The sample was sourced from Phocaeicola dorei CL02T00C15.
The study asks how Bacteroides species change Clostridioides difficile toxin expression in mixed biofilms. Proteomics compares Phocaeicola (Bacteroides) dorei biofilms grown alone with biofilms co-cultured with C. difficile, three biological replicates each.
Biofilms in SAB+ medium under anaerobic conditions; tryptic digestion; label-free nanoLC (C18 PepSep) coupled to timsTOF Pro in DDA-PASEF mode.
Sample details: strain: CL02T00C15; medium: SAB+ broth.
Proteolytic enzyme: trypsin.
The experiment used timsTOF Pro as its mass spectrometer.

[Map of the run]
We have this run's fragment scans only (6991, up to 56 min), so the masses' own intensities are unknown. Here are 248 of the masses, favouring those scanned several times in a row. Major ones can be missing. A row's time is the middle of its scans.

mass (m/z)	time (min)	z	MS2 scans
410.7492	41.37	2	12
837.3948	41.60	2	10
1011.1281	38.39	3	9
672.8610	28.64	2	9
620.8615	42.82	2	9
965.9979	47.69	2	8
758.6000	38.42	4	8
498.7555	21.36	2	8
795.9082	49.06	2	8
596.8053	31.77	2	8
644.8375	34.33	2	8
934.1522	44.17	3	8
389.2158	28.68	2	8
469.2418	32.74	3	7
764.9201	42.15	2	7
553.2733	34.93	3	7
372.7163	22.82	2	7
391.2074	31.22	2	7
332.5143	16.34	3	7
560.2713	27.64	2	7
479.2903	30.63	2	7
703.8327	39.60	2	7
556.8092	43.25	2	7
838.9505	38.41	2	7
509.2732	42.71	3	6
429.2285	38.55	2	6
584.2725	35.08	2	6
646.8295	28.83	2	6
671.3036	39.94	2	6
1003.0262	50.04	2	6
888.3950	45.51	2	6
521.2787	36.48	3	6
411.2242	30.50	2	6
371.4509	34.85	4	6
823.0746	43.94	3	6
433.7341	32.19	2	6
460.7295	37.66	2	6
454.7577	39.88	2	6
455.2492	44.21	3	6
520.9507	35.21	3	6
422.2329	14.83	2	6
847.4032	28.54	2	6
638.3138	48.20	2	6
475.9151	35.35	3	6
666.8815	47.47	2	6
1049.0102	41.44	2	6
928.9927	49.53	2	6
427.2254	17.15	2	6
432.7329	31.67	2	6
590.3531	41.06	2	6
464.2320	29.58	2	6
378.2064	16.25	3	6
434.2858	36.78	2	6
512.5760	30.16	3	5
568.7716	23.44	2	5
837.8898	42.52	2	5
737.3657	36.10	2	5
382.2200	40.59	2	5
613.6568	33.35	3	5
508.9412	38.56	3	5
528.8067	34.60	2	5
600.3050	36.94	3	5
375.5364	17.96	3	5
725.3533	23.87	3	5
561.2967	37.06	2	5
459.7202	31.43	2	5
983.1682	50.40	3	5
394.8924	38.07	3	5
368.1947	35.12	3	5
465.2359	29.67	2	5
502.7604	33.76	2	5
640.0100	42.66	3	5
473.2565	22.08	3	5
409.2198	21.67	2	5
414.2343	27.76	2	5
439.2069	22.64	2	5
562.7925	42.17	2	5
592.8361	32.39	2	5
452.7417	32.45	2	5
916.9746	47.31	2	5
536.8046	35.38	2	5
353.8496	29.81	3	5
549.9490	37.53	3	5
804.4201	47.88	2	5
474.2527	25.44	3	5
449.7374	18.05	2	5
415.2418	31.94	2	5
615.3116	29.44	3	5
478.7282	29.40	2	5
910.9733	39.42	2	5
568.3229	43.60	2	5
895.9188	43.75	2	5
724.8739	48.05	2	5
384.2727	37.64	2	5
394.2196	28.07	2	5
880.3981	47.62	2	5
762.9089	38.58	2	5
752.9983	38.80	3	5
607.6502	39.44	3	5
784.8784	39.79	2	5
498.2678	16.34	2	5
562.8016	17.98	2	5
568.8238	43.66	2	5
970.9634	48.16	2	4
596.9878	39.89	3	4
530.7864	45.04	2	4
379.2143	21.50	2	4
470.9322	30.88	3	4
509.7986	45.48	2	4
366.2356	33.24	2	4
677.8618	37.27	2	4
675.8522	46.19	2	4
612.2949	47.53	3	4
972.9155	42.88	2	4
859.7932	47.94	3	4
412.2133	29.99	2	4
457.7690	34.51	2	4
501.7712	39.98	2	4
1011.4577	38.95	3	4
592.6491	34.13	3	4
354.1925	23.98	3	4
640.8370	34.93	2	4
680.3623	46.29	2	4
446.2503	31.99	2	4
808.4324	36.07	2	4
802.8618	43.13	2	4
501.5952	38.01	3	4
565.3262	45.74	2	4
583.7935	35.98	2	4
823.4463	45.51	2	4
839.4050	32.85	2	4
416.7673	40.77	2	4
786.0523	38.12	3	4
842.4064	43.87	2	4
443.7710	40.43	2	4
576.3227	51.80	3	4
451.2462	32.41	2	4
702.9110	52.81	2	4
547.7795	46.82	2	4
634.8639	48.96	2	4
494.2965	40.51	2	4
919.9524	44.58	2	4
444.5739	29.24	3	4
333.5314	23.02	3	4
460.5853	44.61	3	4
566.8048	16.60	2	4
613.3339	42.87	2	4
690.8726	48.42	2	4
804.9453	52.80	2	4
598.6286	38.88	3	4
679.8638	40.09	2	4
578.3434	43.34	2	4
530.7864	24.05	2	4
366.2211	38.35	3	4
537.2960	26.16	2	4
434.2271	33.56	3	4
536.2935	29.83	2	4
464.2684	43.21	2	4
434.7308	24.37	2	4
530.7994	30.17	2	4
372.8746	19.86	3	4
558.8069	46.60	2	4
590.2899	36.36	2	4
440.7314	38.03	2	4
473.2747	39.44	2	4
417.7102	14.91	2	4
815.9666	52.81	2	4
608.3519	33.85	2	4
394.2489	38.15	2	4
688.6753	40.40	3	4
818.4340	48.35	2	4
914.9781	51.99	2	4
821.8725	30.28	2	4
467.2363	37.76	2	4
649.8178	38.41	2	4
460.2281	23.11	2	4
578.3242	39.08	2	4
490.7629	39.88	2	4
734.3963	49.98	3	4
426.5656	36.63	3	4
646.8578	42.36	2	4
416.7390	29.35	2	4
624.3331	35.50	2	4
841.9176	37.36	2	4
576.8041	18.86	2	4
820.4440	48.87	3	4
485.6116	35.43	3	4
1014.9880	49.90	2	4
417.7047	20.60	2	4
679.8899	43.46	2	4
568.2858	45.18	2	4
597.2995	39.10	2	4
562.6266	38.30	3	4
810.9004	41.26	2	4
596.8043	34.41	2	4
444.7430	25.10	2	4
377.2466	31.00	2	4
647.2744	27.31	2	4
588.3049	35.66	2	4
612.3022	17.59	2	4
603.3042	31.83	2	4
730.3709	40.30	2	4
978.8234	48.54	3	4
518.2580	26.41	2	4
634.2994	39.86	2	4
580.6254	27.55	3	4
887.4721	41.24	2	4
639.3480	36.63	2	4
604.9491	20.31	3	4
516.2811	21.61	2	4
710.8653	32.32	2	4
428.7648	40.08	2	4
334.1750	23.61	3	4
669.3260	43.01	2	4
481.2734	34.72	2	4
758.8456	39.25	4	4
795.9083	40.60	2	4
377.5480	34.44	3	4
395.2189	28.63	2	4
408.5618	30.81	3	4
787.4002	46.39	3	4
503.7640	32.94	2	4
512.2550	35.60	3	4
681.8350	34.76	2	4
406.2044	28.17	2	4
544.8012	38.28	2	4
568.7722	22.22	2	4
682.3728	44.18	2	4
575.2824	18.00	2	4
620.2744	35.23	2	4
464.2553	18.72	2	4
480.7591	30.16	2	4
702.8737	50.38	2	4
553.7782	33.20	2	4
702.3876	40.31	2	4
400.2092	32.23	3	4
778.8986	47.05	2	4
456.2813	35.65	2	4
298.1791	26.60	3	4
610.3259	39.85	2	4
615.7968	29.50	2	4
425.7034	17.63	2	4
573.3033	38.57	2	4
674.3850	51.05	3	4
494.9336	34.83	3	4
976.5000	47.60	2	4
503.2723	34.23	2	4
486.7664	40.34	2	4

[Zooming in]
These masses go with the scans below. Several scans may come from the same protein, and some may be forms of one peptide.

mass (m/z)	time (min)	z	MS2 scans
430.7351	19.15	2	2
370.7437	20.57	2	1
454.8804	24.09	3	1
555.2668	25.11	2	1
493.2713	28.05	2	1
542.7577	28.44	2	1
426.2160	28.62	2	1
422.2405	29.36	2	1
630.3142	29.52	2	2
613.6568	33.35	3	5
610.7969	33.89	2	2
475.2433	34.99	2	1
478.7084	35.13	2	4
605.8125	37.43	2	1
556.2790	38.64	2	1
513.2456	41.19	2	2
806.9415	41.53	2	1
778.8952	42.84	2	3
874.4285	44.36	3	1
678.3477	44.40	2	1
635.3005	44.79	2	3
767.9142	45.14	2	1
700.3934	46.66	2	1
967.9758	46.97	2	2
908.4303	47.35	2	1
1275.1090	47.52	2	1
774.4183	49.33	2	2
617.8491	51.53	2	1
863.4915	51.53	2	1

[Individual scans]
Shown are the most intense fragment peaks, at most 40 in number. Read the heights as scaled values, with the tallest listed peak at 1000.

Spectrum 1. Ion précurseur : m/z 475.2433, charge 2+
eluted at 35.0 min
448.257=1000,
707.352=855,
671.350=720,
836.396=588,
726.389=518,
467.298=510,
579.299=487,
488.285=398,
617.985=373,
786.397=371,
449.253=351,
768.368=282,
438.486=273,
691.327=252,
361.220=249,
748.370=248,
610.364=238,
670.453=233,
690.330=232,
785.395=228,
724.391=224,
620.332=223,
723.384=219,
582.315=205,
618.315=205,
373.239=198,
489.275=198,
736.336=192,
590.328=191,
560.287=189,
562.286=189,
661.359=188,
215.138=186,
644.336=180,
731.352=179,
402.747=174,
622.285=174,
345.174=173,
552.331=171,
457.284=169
Proposed sequence: LEQMPGFK (99%)
From: Carboxypeptidase-like regulatory domain-containing protein (DWW04_01155, A0A0K2HNS7)
Assignments:
  215.138 a2
  448.257 y4
  579.299 y5
  690.330 y6-17
  707.352 y6
  836.396 y7

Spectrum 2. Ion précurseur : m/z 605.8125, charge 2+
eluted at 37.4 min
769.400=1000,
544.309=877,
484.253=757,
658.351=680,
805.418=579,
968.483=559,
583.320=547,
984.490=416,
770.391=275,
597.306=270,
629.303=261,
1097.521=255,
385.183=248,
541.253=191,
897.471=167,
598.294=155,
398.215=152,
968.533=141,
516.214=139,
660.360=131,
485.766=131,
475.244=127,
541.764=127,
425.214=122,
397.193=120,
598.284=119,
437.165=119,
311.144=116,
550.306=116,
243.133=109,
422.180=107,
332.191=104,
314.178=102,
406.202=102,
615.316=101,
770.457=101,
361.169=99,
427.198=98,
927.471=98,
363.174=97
Proposed sequence: LEYFNPGGSVK (99%)
From: Cysteine synthase (cysK, A0A412Z132)
Assignments:
  243.133 b2
  406.202 b3
  544.309 y6
  658.351 y7
  805.418 y8
  968.483 y9
  1097.521 y10

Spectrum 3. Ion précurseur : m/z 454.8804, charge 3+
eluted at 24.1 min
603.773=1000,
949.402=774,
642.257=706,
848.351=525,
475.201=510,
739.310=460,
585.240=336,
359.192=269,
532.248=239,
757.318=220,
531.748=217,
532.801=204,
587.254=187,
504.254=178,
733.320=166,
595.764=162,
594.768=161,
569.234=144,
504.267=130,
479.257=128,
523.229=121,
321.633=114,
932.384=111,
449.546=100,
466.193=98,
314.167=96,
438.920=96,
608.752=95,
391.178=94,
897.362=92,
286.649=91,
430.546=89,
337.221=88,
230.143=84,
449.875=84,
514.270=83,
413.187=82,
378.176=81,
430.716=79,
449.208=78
Proposed sequence: GVGSITDNDGHYK (99%)
From: Carboxypeptidase-like regulatory domain-containing protein (DWW04_01155, A0A0K2HNS7)
Assignments:
  359.192 int. GSIT
  449.208 prec-17^3
  449.546 prec-17^3 13C
  466.193 y8-18^2
  475.201 y8^2
  504.254 y4
  523.229 y9-17^2
  531.748 y9^2
  532.248 y9^2 13C
  594.768 y11-18^2
  603.773 y11^2
  733.320 y6
  848.351 y7
  932.384 y8-17
  949.402 y8

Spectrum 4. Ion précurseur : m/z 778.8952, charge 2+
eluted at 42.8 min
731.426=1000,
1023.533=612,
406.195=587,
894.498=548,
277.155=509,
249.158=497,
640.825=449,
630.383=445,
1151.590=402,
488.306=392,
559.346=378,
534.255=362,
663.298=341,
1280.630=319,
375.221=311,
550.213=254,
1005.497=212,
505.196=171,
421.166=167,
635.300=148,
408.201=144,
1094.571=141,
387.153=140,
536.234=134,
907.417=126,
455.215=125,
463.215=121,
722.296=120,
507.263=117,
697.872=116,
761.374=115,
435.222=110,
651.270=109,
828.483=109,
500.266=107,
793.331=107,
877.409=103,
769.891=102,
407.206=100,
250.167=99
Proposed sequence: YLEGAEYTAALVEK (99%)
From: DJ-1/PfpI family protein (FSA04_13895, A0A5C6K726)
Assignments:
  249.158 a2
  277.155 b2
  375.221 y3
  387.153 int. EGAE
  406.195 b3
  435.222 a4
  463.215 b4
  488.306 y4
  534.255 b5
  559.346 y5
  630.383 y6
  635.300 a6
  640.825 y12^2
  663.298 b6
  731.426 y7
  769.891 prec-18^2
  894.498 y8
  1023.533 y9
  1094.571 y10
  1151.590 y11
  1280.630 y12

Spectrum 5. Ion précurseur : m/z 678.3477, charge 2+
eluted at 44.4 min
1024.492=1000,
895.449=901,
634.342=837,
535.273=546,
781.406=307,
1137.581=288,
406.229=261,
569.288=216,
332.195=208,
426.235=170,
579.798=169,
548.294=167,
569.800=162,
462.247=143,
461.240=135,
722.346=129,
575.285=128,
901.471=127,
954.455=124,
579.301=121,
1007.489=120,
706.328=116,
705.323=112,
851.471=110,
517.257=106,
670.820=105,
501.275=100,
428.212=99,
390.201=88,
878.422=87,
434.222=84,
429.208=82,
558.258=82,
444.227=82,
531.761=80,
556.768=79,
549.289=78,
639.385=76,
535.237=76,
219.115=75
Proposed sequence: AFIENFVETGTK (99%)
From: Carboxypeptidase-like regulatory domain-containing protein (DWW04_01155, A0A0K2HNS7)
Assignments:
  219.115 b2
  332.195 b3
  390.201 int. FIE
  406.229 y4
  461.240 b4
  517.257 y5-18
  535.273 y5
  558.258 b5-17
  569.288 y10^2
  575.285 b5
  634.342 y6
  705.323 b6-17
  722.346 b6
  781.406 y7
  878.422 y8-17
  895.449 y8
  1024.492 y9
  1137.581 y10

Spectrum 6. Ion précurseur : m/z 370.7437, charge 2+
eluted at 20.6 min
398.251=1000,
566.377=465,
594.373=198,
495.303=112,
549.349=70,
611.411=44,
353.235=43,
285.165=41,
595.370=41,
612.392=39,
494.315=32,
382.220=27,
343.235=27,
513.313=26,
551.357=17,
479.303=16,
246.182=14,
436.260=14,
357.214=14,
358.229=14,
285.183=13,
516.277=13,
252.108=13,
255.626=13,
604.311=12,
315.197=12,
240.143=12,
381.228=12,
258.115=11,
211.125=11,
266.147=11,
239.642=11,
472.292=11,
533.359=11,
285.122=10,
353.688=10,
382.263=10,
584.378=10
Proposed sequence: RAGLPVK (98%)
From: DJ-1/PfpI family protein (FSA04_13895, A0A5C6K726)
Assignments:
  239.642 b5-17^2
  246.182 y2
  285.165 b3
  343.235 y3
  381.228 b4-17
  398.251 b4
  495.303 b5
  566.377 a6
  584.378 y6
  594.373 b6

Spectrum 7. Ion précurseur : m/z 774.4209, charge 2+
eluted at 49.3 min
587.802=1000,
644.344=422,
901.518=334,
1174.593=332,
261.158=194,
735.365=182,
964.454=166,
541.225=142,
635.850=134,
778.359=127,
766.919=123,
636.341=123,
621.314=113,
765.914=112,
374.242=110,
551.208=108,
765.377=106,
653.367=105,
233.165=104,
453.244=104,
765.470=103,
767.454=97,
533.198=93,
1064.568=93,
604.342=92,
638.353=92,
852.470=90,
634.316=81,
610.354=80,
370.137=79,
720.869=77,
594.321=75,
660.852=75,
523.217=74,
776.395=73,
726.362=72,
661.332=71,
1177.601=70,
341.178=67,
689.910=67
Proposed sequence: FILPISVDETASQK (90%)
From: Carboxypeptidase-like regulatory domain-containing protein (DWW04_01155, A0A0K2HNS7)
Assignments:
  233.165 a2
  261.158 b2
  374.242 b3
  587.802 y11^2
  644.344 y12^2
  765.914 prec-17^2
  778.359 y7
  964.454 y9
  1174.593 y11

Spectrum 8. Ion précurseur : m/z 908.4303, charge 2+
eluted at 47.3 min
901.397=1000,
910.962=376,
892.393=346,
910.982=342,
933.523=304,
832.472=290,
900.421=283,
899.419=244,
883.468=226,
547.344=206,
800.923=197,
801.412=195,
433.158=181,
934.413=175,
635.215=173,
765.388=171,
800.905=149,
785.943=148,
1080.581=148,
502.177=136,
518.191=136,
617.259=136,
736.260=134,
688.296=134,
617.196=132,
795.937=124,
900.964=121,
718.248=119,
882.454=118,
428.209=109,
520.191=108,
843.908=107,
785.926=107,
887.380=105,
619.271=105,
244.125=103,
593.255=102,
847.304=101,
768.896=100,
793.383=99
Proposed sequence: ETDSSDTFTGDLSTLVK (99%)
From: DUF1566 domain-containing protein (QNN11_21910, A0AA95HPQ4)
Assignments:
  433.158 b4
  502.177 b5-18
  520.191 b5
  547.344 y5
  617.196 b6-18
  635.215 b6
  718.248 b7-18
  736.260 b7
  793.383 y15^2
  832.472 y8
  843.908 y16^2
  899.419 prec-18^2
  933.523 y9
  1080.581 y10

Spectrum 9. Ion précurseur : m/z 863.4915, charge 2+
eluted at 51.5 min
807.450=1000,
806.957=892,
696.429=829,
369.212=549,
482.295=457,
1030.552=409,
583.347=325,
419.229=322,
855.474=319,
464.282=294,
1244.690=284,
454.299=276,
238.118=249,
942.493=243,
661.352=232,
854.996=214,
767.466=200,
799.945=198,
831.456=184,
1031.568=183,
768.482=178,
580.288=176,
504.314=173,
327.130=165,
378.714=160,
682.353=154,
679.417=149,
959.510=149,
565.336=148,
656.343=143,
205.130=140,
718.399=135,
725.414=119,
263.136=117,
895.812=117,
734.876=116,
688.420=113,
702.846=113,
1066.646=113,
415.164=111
Proposed sequence: IPASITLAQGLLESGAGK (99%)
From: Peptidoglycan hydrolase (CE91St7_26300, A0A0K2HKC9)
Assignments:
  369.212 b4
  419.229 y5
  464.282 b5-18
  482.295 b5
  565.336 b6-18
  583.347 b6
  661.352 y7
  696.429 b7
  767.466 b8
  806.957 y17^2
  831.456 y9
  942.493 y10-17
  959.510 y10
  1030.552 y11
  1244.690 y13

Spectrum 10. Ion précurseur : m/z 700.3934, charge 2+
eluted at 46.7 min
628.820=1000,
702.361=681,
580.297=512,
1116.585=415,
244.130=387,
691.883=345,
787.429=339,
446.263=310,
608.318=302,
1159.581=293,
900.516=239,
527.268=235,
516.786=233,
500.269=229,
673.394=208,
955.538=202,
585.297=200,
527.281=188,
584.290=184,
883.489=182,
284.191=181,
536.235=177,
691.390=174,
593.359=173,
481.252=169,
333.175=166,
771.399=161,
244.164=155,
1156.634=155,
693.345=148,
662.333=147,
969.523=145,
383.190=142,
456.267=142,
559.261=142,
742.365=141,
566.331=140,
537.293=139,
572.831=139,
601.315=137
Proposed sequence: VAISELNNIIADK (99%)
From: Glycine--tRNA ligase (glyQS, A0AAX2R7P1)
Assignments:
  244.130 y2-18
  333.175 y3
  446.263 y4
  500.269 b5
  673.394 y6
  691.390 prec-18^2
  691.883 prec-17^2
  787.429 y7
  883.489 y8-17
  900.516 y8
  1116.585 y10

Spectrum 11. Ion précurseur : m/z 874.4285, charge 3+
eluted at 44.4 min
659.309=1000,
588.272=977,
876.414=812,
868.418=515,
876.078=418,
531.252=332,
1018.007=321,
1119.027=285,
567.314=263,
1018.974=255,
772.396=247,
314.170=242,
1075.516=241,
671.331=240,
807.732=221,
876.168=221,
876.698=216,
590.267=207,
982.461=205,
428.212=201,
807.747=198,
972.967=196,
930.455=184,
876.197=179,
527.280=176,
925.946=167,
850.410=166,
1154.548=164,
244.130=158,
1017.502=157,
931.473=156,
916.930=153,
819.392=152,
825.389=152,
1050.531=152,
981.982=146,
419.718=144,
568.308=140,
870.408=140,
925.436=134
Proposed sequence: unknown

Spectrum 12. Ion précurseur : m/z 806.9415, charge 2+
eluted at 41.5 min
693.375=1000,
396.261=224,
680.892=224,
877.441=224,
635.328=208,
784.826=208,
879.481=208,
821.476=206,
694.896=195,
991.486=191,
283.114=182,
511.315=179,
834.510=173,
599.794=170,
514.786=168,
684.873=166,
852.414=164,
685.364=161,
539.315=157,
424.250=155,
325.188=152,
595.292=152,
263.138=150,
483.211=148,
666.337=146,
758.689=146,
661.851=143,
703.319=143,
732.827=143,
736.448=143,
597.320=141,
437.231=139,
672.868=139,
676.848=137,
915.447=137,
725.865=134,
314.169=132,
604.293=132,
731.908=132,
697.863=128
Proposed sequence: NLPVVVNPHGGPWAR (90%)
From: S9 family peptidase (E1I98_13925, A0A4R4GAJ1)
Assignments:
  325.188 b3
  396.261 a4
  424.250 b4
  684.873 y13-17^2
  693.375 y13^2
  877.441 y8
  991.486 y9

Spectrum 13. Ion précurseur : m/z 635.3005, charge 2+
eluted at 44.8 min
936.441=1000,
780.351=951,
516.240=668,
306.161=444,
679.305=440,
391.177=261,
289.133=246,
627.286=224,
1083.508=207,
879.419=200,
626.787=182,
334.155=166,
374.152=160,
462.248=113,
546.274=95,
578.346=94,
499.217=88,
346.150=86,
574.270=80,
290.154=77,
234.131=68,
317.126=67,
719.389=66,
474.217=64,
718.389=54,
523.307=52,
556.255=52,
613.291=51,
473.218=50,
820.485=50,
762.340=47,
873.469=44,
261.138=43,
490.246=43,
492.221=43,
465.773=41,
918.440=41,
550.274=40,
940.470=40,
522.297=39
Proposed sequence: WFGVTYPEDR (99%)
From: Nucleotidyltransferase (CE91St7_04950, A0A076ITC6)
Assignments:
  306.161 a2
  334.155 b2
  391.177 b3
  462.248 a4
  490.246 b4
  499.217 y4-17
  516.240 y4
  626.787 prec-17^2
  627.286 prec-17^2 13C
  679.305 y5
  762.340 y6-18
  780.351 y6
  879.419 y7
  918.440 y8-18
  936.441 y8
  1083.508 y9

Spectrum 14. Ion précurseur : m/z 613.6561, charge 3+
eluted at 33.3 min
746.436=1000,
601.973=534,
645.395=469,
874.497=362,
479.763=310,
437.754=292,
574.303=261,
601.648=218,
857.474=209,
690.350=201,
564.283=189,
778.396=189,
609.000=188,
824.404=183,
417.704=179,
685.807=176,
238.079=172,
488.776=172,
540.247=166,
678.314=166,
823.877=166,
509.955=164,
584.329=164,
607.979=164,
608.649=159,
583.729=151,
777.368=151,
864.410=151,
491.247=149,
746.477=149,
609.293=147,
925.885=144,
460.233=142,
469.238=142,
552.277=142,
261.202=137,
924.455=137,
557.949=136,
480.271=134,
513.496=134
Proposed sequence: LKDGEFSSTQTGNITIK (90%)
From: DUF1566 domain-containing protein (QNN11_21910, A0AA95HPQ4)
Assignments:
  437.754 y8^2
  479.763 y9-17^2
  607.979 prec-17^3
  645.395 y6
  690.350 b6
  746.436 y7
  777.368 b7
  857.474 y8-17
  864.410 b8
  874.497 y8

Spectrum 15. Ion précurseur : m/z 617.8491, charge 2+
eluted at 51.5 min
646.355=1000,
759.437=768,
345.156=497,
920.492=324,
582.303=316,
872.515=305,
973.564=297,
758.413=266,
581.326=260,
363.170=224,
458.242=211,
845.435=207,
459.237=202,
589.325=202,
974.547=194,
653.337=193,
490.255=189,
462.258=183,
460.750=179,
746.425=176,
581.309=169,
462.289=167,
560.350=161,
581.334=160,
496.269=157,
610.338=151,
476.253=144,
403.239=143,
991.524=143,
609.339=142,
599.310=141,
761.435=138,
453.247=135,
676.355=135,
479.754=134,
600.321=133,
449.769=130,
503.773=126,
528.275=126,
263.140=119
Proposed sequence: NFTILGVSLDR (90%)
From: TlpA disulfide reductase family protein (QNN11_07550, A0AA95HUF0)
Assignments:
  345.156 b3-18
  363.170 b3
  458.242 b4-18
  476.253 b4
  490.255 y4
  589.325 b5
  609.339 prec-17^2
  646.355 b6
  759.437 y7
  872.515 y8
  973.564 y9

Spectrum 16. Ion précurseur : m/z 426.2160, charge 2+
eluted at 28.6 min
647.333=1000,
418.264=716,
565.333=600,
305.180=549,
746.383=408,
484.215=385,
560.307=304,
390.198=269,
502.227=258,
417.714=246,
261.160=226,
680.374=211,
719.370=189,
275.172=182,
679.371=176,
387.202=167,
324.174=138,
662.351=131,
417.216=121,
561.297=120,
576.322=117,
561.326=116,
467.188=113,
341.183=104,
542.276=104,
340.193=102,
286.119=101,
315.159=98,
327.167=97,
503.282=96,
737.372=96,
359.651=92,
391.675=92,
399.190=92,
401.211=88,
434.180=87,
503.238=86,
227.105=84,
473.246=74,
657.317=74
Proposed sequence: DGNFITGK (99%)
From: DJ-1/PfpI family protein (FSA04_13895, A0A5C6K726)
Assignments:
  305.180 y3
  340.193 y6^2
  417.216 prec-18^2
  418.264 y4
  565.333 y5
  662.351 y6-17
  679.371 y6
  719.370 y7-17

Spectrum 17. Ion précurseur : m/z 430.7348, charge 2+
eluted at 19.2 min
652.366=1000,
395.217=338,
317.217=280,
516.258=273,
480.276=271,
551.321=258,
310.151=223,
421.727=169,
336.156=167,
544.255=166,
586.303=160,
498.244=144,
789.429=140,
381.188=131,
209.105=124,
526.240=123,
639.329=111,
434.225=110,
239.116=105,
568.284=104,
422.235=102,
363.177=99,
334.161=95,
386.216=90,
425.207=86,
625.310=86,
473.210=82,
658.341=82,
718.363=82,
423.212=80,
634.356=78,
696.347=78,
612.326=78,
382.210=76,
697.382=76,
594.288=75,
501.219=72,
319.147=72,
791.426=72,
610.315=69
Proposed sequence: AHTAYLGK (99%)
From: DUF1566 domain-containing protein (QNN11_21910, A0AA95HPQ4)
Assignments:
  209.105 b2
  239.116 int. HT
  310.151 b3
  317.217 y3
  336.156 int. TAY
  363.177 b4-18
  381.188 b4
  386.216 y7-18^2
  395.217 y7^2
  421.727 prec-18^2
  480.276 y4
  516.258 a5
  526.240 b5-18
  544.255 b5
  551.321 y5
  634.356 y6-18
  639.329 b6-18
  652.366 y6
  696.347 b7-18
  789.429 y7

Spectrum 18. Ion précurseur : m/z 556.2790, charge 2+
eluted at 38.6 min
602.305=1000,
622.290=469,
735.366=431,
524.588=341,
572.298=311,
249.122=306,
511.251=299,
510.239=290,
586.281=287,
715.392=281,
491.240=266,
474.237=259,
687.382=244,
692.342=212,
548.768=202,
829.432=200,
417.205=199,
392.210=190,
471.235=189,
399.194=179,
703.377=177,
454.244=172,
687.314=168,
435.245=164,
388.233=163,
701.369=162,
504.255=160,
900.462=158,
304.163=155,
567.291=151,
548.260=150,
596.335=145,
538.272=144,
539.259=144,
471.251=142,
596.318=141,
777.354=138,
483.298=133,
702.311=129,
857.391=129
Proposed sequence: no reliable match

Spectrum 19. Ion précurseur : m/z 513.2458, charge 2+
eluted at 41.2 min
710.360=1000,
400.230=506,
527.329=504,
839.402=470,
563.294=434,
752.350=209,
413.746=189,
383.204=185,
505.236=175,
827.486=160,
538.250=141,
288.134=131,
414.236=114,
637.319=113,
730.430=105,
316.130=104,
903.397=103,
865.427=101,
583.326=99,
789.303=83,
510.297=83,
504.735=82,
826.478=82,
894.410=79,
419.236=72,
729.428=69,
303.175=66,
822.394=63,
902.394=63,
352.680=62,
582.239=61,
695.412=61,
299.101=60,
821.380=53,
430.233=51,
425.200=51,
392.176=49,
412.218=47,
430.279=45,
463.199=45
Proposed sequence: WEFYPQR (99%)
From: SusD/RagB family nutrient-binding outer membrane lipoprotein (CE91St7_06680, A0A076IXJ2)
Assignments:
  288.134 a2
  303.175 y2
  316.130 b2
  383.204 y3-17
  400.230 y3
  463.199 b3
  504.735 prec-17^2
  563.294 y4
  710.360 y5
  821.380 y6-18
  822.394 y6-17
  839.402 y6

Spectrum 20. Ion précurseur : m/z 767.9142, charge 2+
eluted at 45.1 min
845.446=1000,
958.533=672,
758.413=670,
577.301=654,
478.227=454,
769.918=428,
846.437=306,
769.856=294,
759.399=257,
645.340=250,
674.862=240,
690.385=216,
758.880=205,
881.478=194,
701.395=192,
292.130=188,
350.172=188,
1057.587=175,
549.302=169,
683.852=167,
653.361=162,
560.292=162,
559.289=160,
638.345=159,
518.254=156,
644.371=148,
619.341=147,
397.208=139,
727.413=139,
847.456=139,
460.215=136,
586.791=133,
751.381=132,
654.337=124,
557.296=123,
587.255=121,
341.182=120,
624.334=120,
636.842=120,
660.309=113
Proposed sequence: SVYQVISGGNELIR (99%)
From: Energy-dependent translational throttle protein EttA (ettA, A0A5C6KLW0)
Assignments:
  292.130 int. YQ
  350.172 b3
  460.215 b4-18
  478.227 b4
  549.302 a5
  559.289 b5-18
  577.301 b5
  644.371 y5
  674.862 y12^2
  690.385 b6
  701.395 y6
  758.413 y7
  759.399 prec-17^2
  845.446 y8
  958.533 y9
  1057.587 y10

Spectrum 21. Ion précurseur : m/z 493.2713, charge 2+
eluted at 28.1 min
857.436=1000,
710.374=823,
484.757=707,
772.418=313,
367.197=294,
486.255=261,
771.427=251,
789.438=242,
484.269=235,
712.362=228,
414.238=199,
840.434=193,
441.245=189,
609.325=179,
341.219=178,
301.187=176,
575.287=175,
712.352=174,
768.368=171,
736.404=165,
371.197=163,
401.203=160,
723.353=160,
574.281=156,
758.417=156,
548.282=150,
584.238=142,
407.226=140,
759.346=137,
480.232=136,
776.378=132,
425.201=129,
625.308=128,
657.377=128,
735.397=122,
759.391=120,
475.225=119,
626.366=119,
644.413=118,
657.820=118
Proposed sequence: KFTELGYK (98%)
From: S9 family peptidase (E1I98_13925, A0A4R4GAJ1)
Assignments:
  367.197 y3
  401.203 int. TELG
  484.269 prec-18^2
  484.757 prec-17^2
  609.325 y5
  710.374 y6
  857.436 y7

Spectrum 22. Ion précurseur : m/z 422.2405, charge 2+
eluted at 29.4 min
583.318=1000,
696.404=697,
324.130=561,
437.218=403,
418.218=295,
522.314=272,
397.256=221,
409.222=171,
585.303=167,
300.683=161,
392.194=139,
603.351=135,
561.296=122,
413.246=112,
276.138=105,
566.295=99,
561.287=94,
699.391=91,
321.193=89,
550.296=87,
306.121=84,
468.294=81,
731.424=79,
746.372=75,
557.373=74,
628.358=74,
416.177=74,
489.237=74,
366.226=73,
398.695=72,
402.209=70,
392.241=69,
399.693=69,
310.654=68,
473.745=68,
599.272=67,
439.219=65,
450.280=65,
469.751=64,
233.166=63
Proposed sequence: FLDAHLK (99%)
From: S9 family peptidase (E1I98_13925, A0A4R4GAJ1)
Assignments:
  233.166 a2
  324.130 int. DAH
  397.256 y3
  437.218 int. LDAH
  450.280 y4-18
  468.294 y4
  566.295 y5-17
  583.318 y5
  696.404 y6

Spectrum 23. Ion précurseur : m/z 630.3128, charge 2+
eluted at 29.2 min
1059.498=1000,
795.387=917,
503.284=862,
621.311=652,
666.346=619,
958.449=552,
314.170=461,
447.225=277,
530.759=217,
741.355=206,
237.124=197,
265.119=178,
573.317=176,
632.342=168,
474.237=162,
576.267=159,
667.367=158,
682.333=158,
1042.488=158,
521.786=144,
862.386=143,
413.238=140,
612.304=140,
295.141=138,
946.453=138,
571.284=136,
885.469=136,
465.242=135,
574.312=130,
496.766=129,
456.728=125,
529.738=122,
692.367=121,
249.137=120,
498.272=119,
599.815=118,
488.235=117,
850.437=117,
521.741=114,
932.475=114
Proposed sequence: TVTYEYPTASK (99%)
From: SusD/RagB family nutrient-binding outer membrane lipoprotein (CE91St7_06680, A0A076IXJ2)
Assignments:
  237.124 int. TY-28
  265.119 int. TY
  447.225 b4-18
  503.284 y5
  521.741 y9-17^2
  576.267 b5-18
  621.311 prec-18^2
  666.346 y6
  795.387 y7
  958.449 y8
  1059.498 y9

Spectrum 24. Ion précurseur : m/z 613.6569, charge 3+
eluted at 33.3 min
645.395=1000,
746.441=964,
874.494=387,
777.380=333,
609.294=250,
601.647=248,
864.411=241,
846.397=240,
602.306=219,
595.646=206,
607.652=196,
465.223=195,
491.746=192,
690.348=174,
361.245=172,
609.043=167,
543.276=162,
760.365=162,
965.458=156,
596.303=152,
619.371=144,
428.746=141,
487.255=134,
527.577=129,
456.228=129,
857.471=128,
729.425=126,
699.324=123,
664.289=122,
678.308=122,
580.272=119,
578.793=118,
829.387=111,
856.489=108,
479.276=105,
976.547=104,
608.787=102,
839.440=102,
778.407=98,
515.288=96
The same precursor as scan 14 and at about the same time. Shared peaks include scan 14's b6, b7, b8, y6, y7 and y8.
Proposed sequence: LKDGEFSSTQTGNITIK (99%)
From: DUF1566 domain-containing protein (QNN11_21910, A0AA95HPQ4)
Assignments:
  361.245 y3
  428.746 y8-18^2
  479.276 y9-18^2
  543.276 b5
  607.652 prec-18^3
  645.395 y6
  690.348 b6
  746.441 y7
  777.380 b7
  846.397 b8-18
  856.489 y8-18
  857.471 y8-17
  864.411 b8
  874.494 y8
  965.458 b9

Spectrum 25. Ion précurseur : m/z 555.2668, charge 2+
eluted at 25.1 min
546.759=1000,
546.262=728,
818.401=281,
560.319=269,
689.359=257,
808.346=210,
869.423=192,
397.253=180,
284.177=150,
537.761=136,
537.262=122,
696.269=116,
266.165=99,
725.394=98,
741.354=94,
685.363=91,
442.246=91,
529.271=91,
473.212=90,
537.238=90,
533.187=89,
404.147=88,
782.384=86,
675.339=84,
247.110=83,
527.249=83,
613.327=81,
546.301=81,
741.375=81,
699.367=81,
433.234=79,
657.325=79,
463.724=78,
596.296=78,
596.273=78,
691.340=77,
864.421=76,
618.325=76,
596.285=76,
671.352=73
Proposed sequence: QYEEYIHK (99%)
From: Peptidoglycan hydrolase (CE91St7_26300, A0A0K2HKC9)
Assignments:
  397.253 y3
  404.147 b3-17
  473.212 b7-18^2
  533.187 b4-17
  546.262 prec-18^2
  546.759 prec-17^2
  560.319 y4
  671.352 y5-18
  689.359 y5
  808.346 b6-18
  818.401 y6

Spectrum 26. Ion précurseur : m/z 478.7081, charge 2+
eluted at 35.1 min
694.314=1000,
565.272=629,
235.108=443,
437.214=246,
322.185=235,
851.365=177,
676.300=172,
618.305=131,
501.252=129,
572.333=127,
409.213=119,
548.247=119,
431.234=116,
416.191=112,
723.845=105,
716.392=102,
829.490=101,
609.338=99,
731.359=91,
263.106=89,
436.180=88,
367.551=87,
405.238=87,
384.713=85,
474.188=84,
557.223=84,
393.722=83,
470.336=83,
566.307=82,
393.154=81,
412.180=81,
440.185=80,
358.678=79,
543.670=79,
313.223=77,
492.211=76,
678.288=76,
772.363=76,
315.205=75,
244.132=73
Proposed sequence: DFEQDFR (99%)
From: Nucleotidyltransferase (CE91St7_04950, A0A076ITC6)
Assignments:
  235.108 a2
  322.185 y2
  437.214 y3
  548.247 y4-17
  565.272 y4
  676.300 y5-18
  694.314 y5

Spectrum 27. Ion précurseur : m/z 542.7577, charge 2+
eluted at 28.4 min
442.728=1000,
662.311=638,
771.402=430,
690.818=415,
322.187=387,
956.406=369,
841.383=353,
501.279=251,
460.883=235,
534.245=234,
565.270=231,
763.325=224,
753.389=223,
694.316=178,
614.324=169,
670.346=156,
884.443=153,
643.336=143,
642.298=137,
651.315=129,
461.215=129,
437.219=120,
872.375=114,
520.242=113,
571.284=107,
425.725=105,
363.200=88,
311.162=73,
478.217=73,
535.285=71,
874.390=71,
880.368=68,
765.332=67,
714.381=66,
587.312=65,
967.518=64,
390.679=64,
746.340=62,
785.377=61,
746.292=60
Compared with scan 26, this peptide measures about 128.10 Da heavier. Shared peaks include scan 26's y2, y3, y4 and y5.
Proposed sequence: KDFEQDFR (99%)
From: Nucleotidyltransferase (CE91St7_04950, A0A076ITC6)
Assignments:
  322.187 y2
  363.200 a3
  437.219 y3
  520.242 b4
  534.245 prec-17^2
  565.270 y4
  694.316 y5
  746.292 b6-17
  763.325 b6
  841.383 y6
  956.406 y7

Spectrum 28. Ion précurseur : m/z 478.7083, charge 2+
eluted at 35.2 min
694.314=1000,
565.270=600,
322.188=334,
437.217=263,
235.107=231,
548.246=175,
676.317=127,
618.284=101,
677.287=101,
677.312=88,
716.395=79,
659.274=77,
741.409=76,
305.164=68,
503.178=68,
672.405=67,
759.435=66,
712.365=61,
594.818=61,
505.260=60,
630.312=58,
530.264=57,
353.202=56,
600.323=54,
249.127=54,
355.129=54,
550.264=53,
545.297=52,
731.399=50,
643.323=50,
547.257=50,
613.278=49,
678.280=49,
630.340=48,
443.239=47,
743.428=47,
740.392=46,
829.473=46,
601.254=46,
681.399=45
The same precursor as scan 26 and at about the same time. Shared peaks include scan 26's y2, y3, y4 and y5.
Proposed sequence: DFEQDFR (99%)
From: Nucleotidyltransferase (CE91St7_04950, A0A076ITC6)
Assignments:
  235.107 a2
  305.164 y2-17
  322.188 y2
  437.217 y3
  503.178 b4-17
  547.257 y4-18
  548.246 y4-17
  565.270 y4
  676.317 y5-18
  677.287 y5-17
  694.314 y5

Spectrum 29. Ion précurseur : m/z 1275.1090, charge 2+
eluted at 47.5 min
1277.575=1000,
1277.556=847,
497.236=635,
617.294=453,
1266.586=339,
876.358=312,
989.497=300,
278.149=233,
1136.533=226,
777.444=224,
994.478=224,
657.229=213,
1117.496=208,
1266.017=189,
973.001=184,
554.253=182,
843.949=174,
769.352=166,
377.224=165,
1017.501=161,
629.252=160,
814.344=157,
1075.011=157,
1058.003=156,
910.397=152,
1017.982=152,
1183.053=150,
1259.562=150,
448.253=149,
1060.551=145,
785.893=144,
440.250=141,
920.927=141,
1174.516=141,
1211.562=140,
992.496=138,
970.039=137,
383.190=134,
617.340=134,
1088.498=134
Proposed sequence: SSDAEDTGILQGNWNANSQLAVMK (90%)
From: DUF1566 domain-containing protein (QNN11_21910, A0AA95HPQ4)
Assignments:
  278.149 y2
  377.224 y3
  448.253 y4
  876.358 b9
  973.001 y18^2
  1117.496 b11
  1174.516 b12
  1266.586 prec-17^2

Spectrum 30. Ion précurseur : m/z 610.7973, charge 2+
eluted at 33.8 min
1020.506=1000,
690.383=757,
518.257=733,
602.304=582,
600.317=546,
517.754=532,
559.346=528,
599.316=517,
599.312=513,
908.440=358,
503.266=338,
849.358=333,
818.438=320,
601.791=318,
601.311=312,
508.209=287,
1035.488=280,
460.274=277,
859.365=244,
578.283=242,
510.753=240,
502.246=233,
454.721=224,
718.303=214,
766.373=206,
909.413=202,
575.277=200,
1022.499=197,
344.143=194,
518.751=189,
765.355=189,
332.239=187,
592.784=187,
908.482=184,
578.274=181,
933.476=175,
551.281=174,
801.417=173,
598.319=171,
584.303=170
Proposed sequence: AESDQMVEALK (99%)
From: S9 family peptidase (E1I98_13925, A0A4R4GAJ1)
Assignments:
  460.274 y4
  502.246 y9-17^2
  510.753 y9^2
  559.346 y5
  575.277 y10^2
  601.791 prec-18^2
  690.383 y6
  801.417 y7-17
  818.438 y7
  933.476 y8
  1020.506 y9

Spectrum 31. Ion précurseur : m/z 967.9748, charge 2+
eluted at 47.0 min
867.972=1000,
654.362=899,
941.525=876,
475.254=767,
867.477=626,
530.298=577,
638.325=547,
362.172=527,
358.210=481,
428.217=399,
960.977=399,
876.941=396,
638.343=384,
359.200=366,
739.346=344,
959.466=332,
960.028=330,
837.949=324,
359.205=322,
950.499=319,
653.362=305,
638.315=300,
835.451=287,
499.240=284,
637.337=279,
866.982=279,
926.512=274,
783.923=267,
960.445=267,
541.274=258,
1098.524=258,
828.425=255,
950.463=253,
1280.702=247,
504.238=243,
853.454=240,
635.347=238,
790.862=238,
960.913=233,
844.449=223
Proposed sequence: DFVLYTVDENGNPIPNK (90%)
From: SusD/RagB family nutrient-binding outer membrane lipoprotein (CE91St7_06680, A0A076IXJ2)
Assignments:
  358.210 y3
  362.172 b3
  475.254 b4
  638.315 b5
  828.425 y15-17^2
  853.454 y8
  959.466 prec-17^2

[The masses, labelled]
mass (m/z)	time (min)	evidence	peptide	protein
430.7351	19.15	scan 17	AHTAYLGK	DUF1566 domain-containing protein (A0AA95HPQ4)
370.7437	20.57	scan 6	RAGLPVK	DJ-1/PfpI family protein (A0A5C6K726)
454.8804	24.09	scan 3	GVGSITDNDGHYK	Carboxypeptidase-like regulatory domain-containing protein (A0A0K2HNS7)
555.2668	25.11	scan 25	QYEEYIHK	Peptidoglycan hydrolase (A0A0K2HKC9)
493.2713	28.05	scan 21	KFTELGYK	S9 family peptidase (A0A4R4GAJ1)
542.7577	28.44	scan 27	KDFEQDFR	Nucleotidyltransferase (A0A076ITC6)
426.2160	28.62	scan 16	DGNFITGK	DJ-1/PfpI family protein (A0A5C6K726)
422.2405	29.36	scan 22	FLDAHLK	S9 family peptidase (A0A4R4GAJ1)
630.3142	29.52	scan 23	TVTYEYPTASK	SusD/RagB family nutrient-binding outer membrane lipoprotein (A0A076IXJ2)
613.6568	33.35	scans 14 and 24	LKDGEFSSTQTGNITIK	DUF1566 domain-containing protein (A0AA95HPQ4)
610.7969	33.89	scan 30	AESDQMVEALK	S9 family peptidase (A0A4R4GAJ1)
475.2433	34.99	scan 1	LEQMPGFK	Carboxypeptidase-like regulatory domain-containing protein (A0A0K2HNS7)
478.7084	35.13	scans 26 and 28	DFEQDFR	Nucleotidyltransferase (A0A076ITC6)
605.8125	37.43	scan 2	LEYFNPGGSVK	cysK
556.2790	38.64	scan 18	unknown	-
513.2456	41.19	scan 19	WEFYPQR	SusD/RagB family nutrient-binding outer membrane lipoprotein (A0A076IXJ2)
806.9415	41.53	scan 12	NLPVVVNPHGGPWAR	S9 family peptidase (A0A4R4GAJ1)
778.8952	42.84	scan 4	YLEGAEYTAALVEK	DJ-1/PfpI family protein (A0A5C6K726)
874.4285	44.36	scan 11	unknown	-
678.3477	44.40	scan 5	AFIENFVETGTK	Carboxypeptidase-like regulatory domain-containing protein (A0A0K2HNS7)
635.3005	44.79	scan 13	WFGVTYPEDR	Nucleotidyltransferase (A0A076ITC6)
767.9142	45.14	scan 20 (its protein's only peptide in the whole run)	SVYQVISGGNELIR	ettA (rests on one peptide)
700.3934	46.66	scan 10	VAISELNNIIADK	glyQS
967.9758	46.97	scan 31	DFVLYTVDENGNPIPNK	SusD/RagB family nutrient-binding outer membrane lipoprotein (A0A076IXJ2)
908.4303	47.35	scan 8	ETDSSDTFTGDLSTLVK	DUF1566 domain-containing protein (A0AA95HPQ4)
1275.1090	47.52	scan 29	SSDAEDTGILQGNWNANSQLAVMK	DUF1566 domain-containing protein (A0AA95HPQ4)
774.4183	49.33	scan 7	FILPISVDETASQK	Carboxypeptidase-like regulatory domain-containing protein (A0A0K2HNS7)
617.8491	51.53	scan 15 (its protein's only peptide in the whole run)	NFTILGVSLDR	TlpA disulfide reductase family protein (A0AA95HUF0) (rests on one peptide)
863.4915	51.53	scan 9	IPASITLAQGLLESGAGK	Peptidoglycan hydrolase (A0A0K2HKC9)

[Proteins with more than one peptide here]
- Scans 1, 3, 5 and 7: 4 peptides of Carboxypeptidase-like regulatory domain-containing protein (DWW04_01155, A0A0K2HNS7). These scans cover residues 50-62, 190-203, 432-439 and 447-458 of its 857 residues.
- Scans 4, 6 and 16: 3 peptides of DJ-1/PfpI family protein (FSA04_13895, A0A5C6K726). These scans cover residues 26-32 and 129-150 of its 183 residues.
- Scans 8, 14, 17, 24 and 29: 4 peptides of DUF1566 domain-containing protein (QNN11_21910, A0AA95HPQ4). These scans cover residues 45-68, 82-98, 203-219 and 412-419 of its 517 residues.
- Scans 9 and 25: 2 peptides of Peptidoglycan hydrolase (CE91St7_26300, A0A0K2HKC9). These scans cover residues 30-37 and 51-68 of its 298 residues.
- Scans 12, 21, 22 and 30: 4 peptides of S9 family peptidase (E1I98_13925, A0A4R4GAJ1). These scans cover residues 401-415, 448-455, 580-590 and 624-630 of its 631 residues.
- Scans 13, 26, 27 and 28: 3 peptides of Nucleotidyltransferase (CE91St7_04950, A0A076ITC6). These scans cover residues 54-61 and 273-282 of its 303 residues.
- Scans 19, 23 and 31: 3 peptides of SusD/RagB family nutrient-binding outer membrane lipoprotein (CE91St7_06680, A0A076IXJ2). These scans cover residues 370-386, 532-542 and 613-619 of its 656 residues.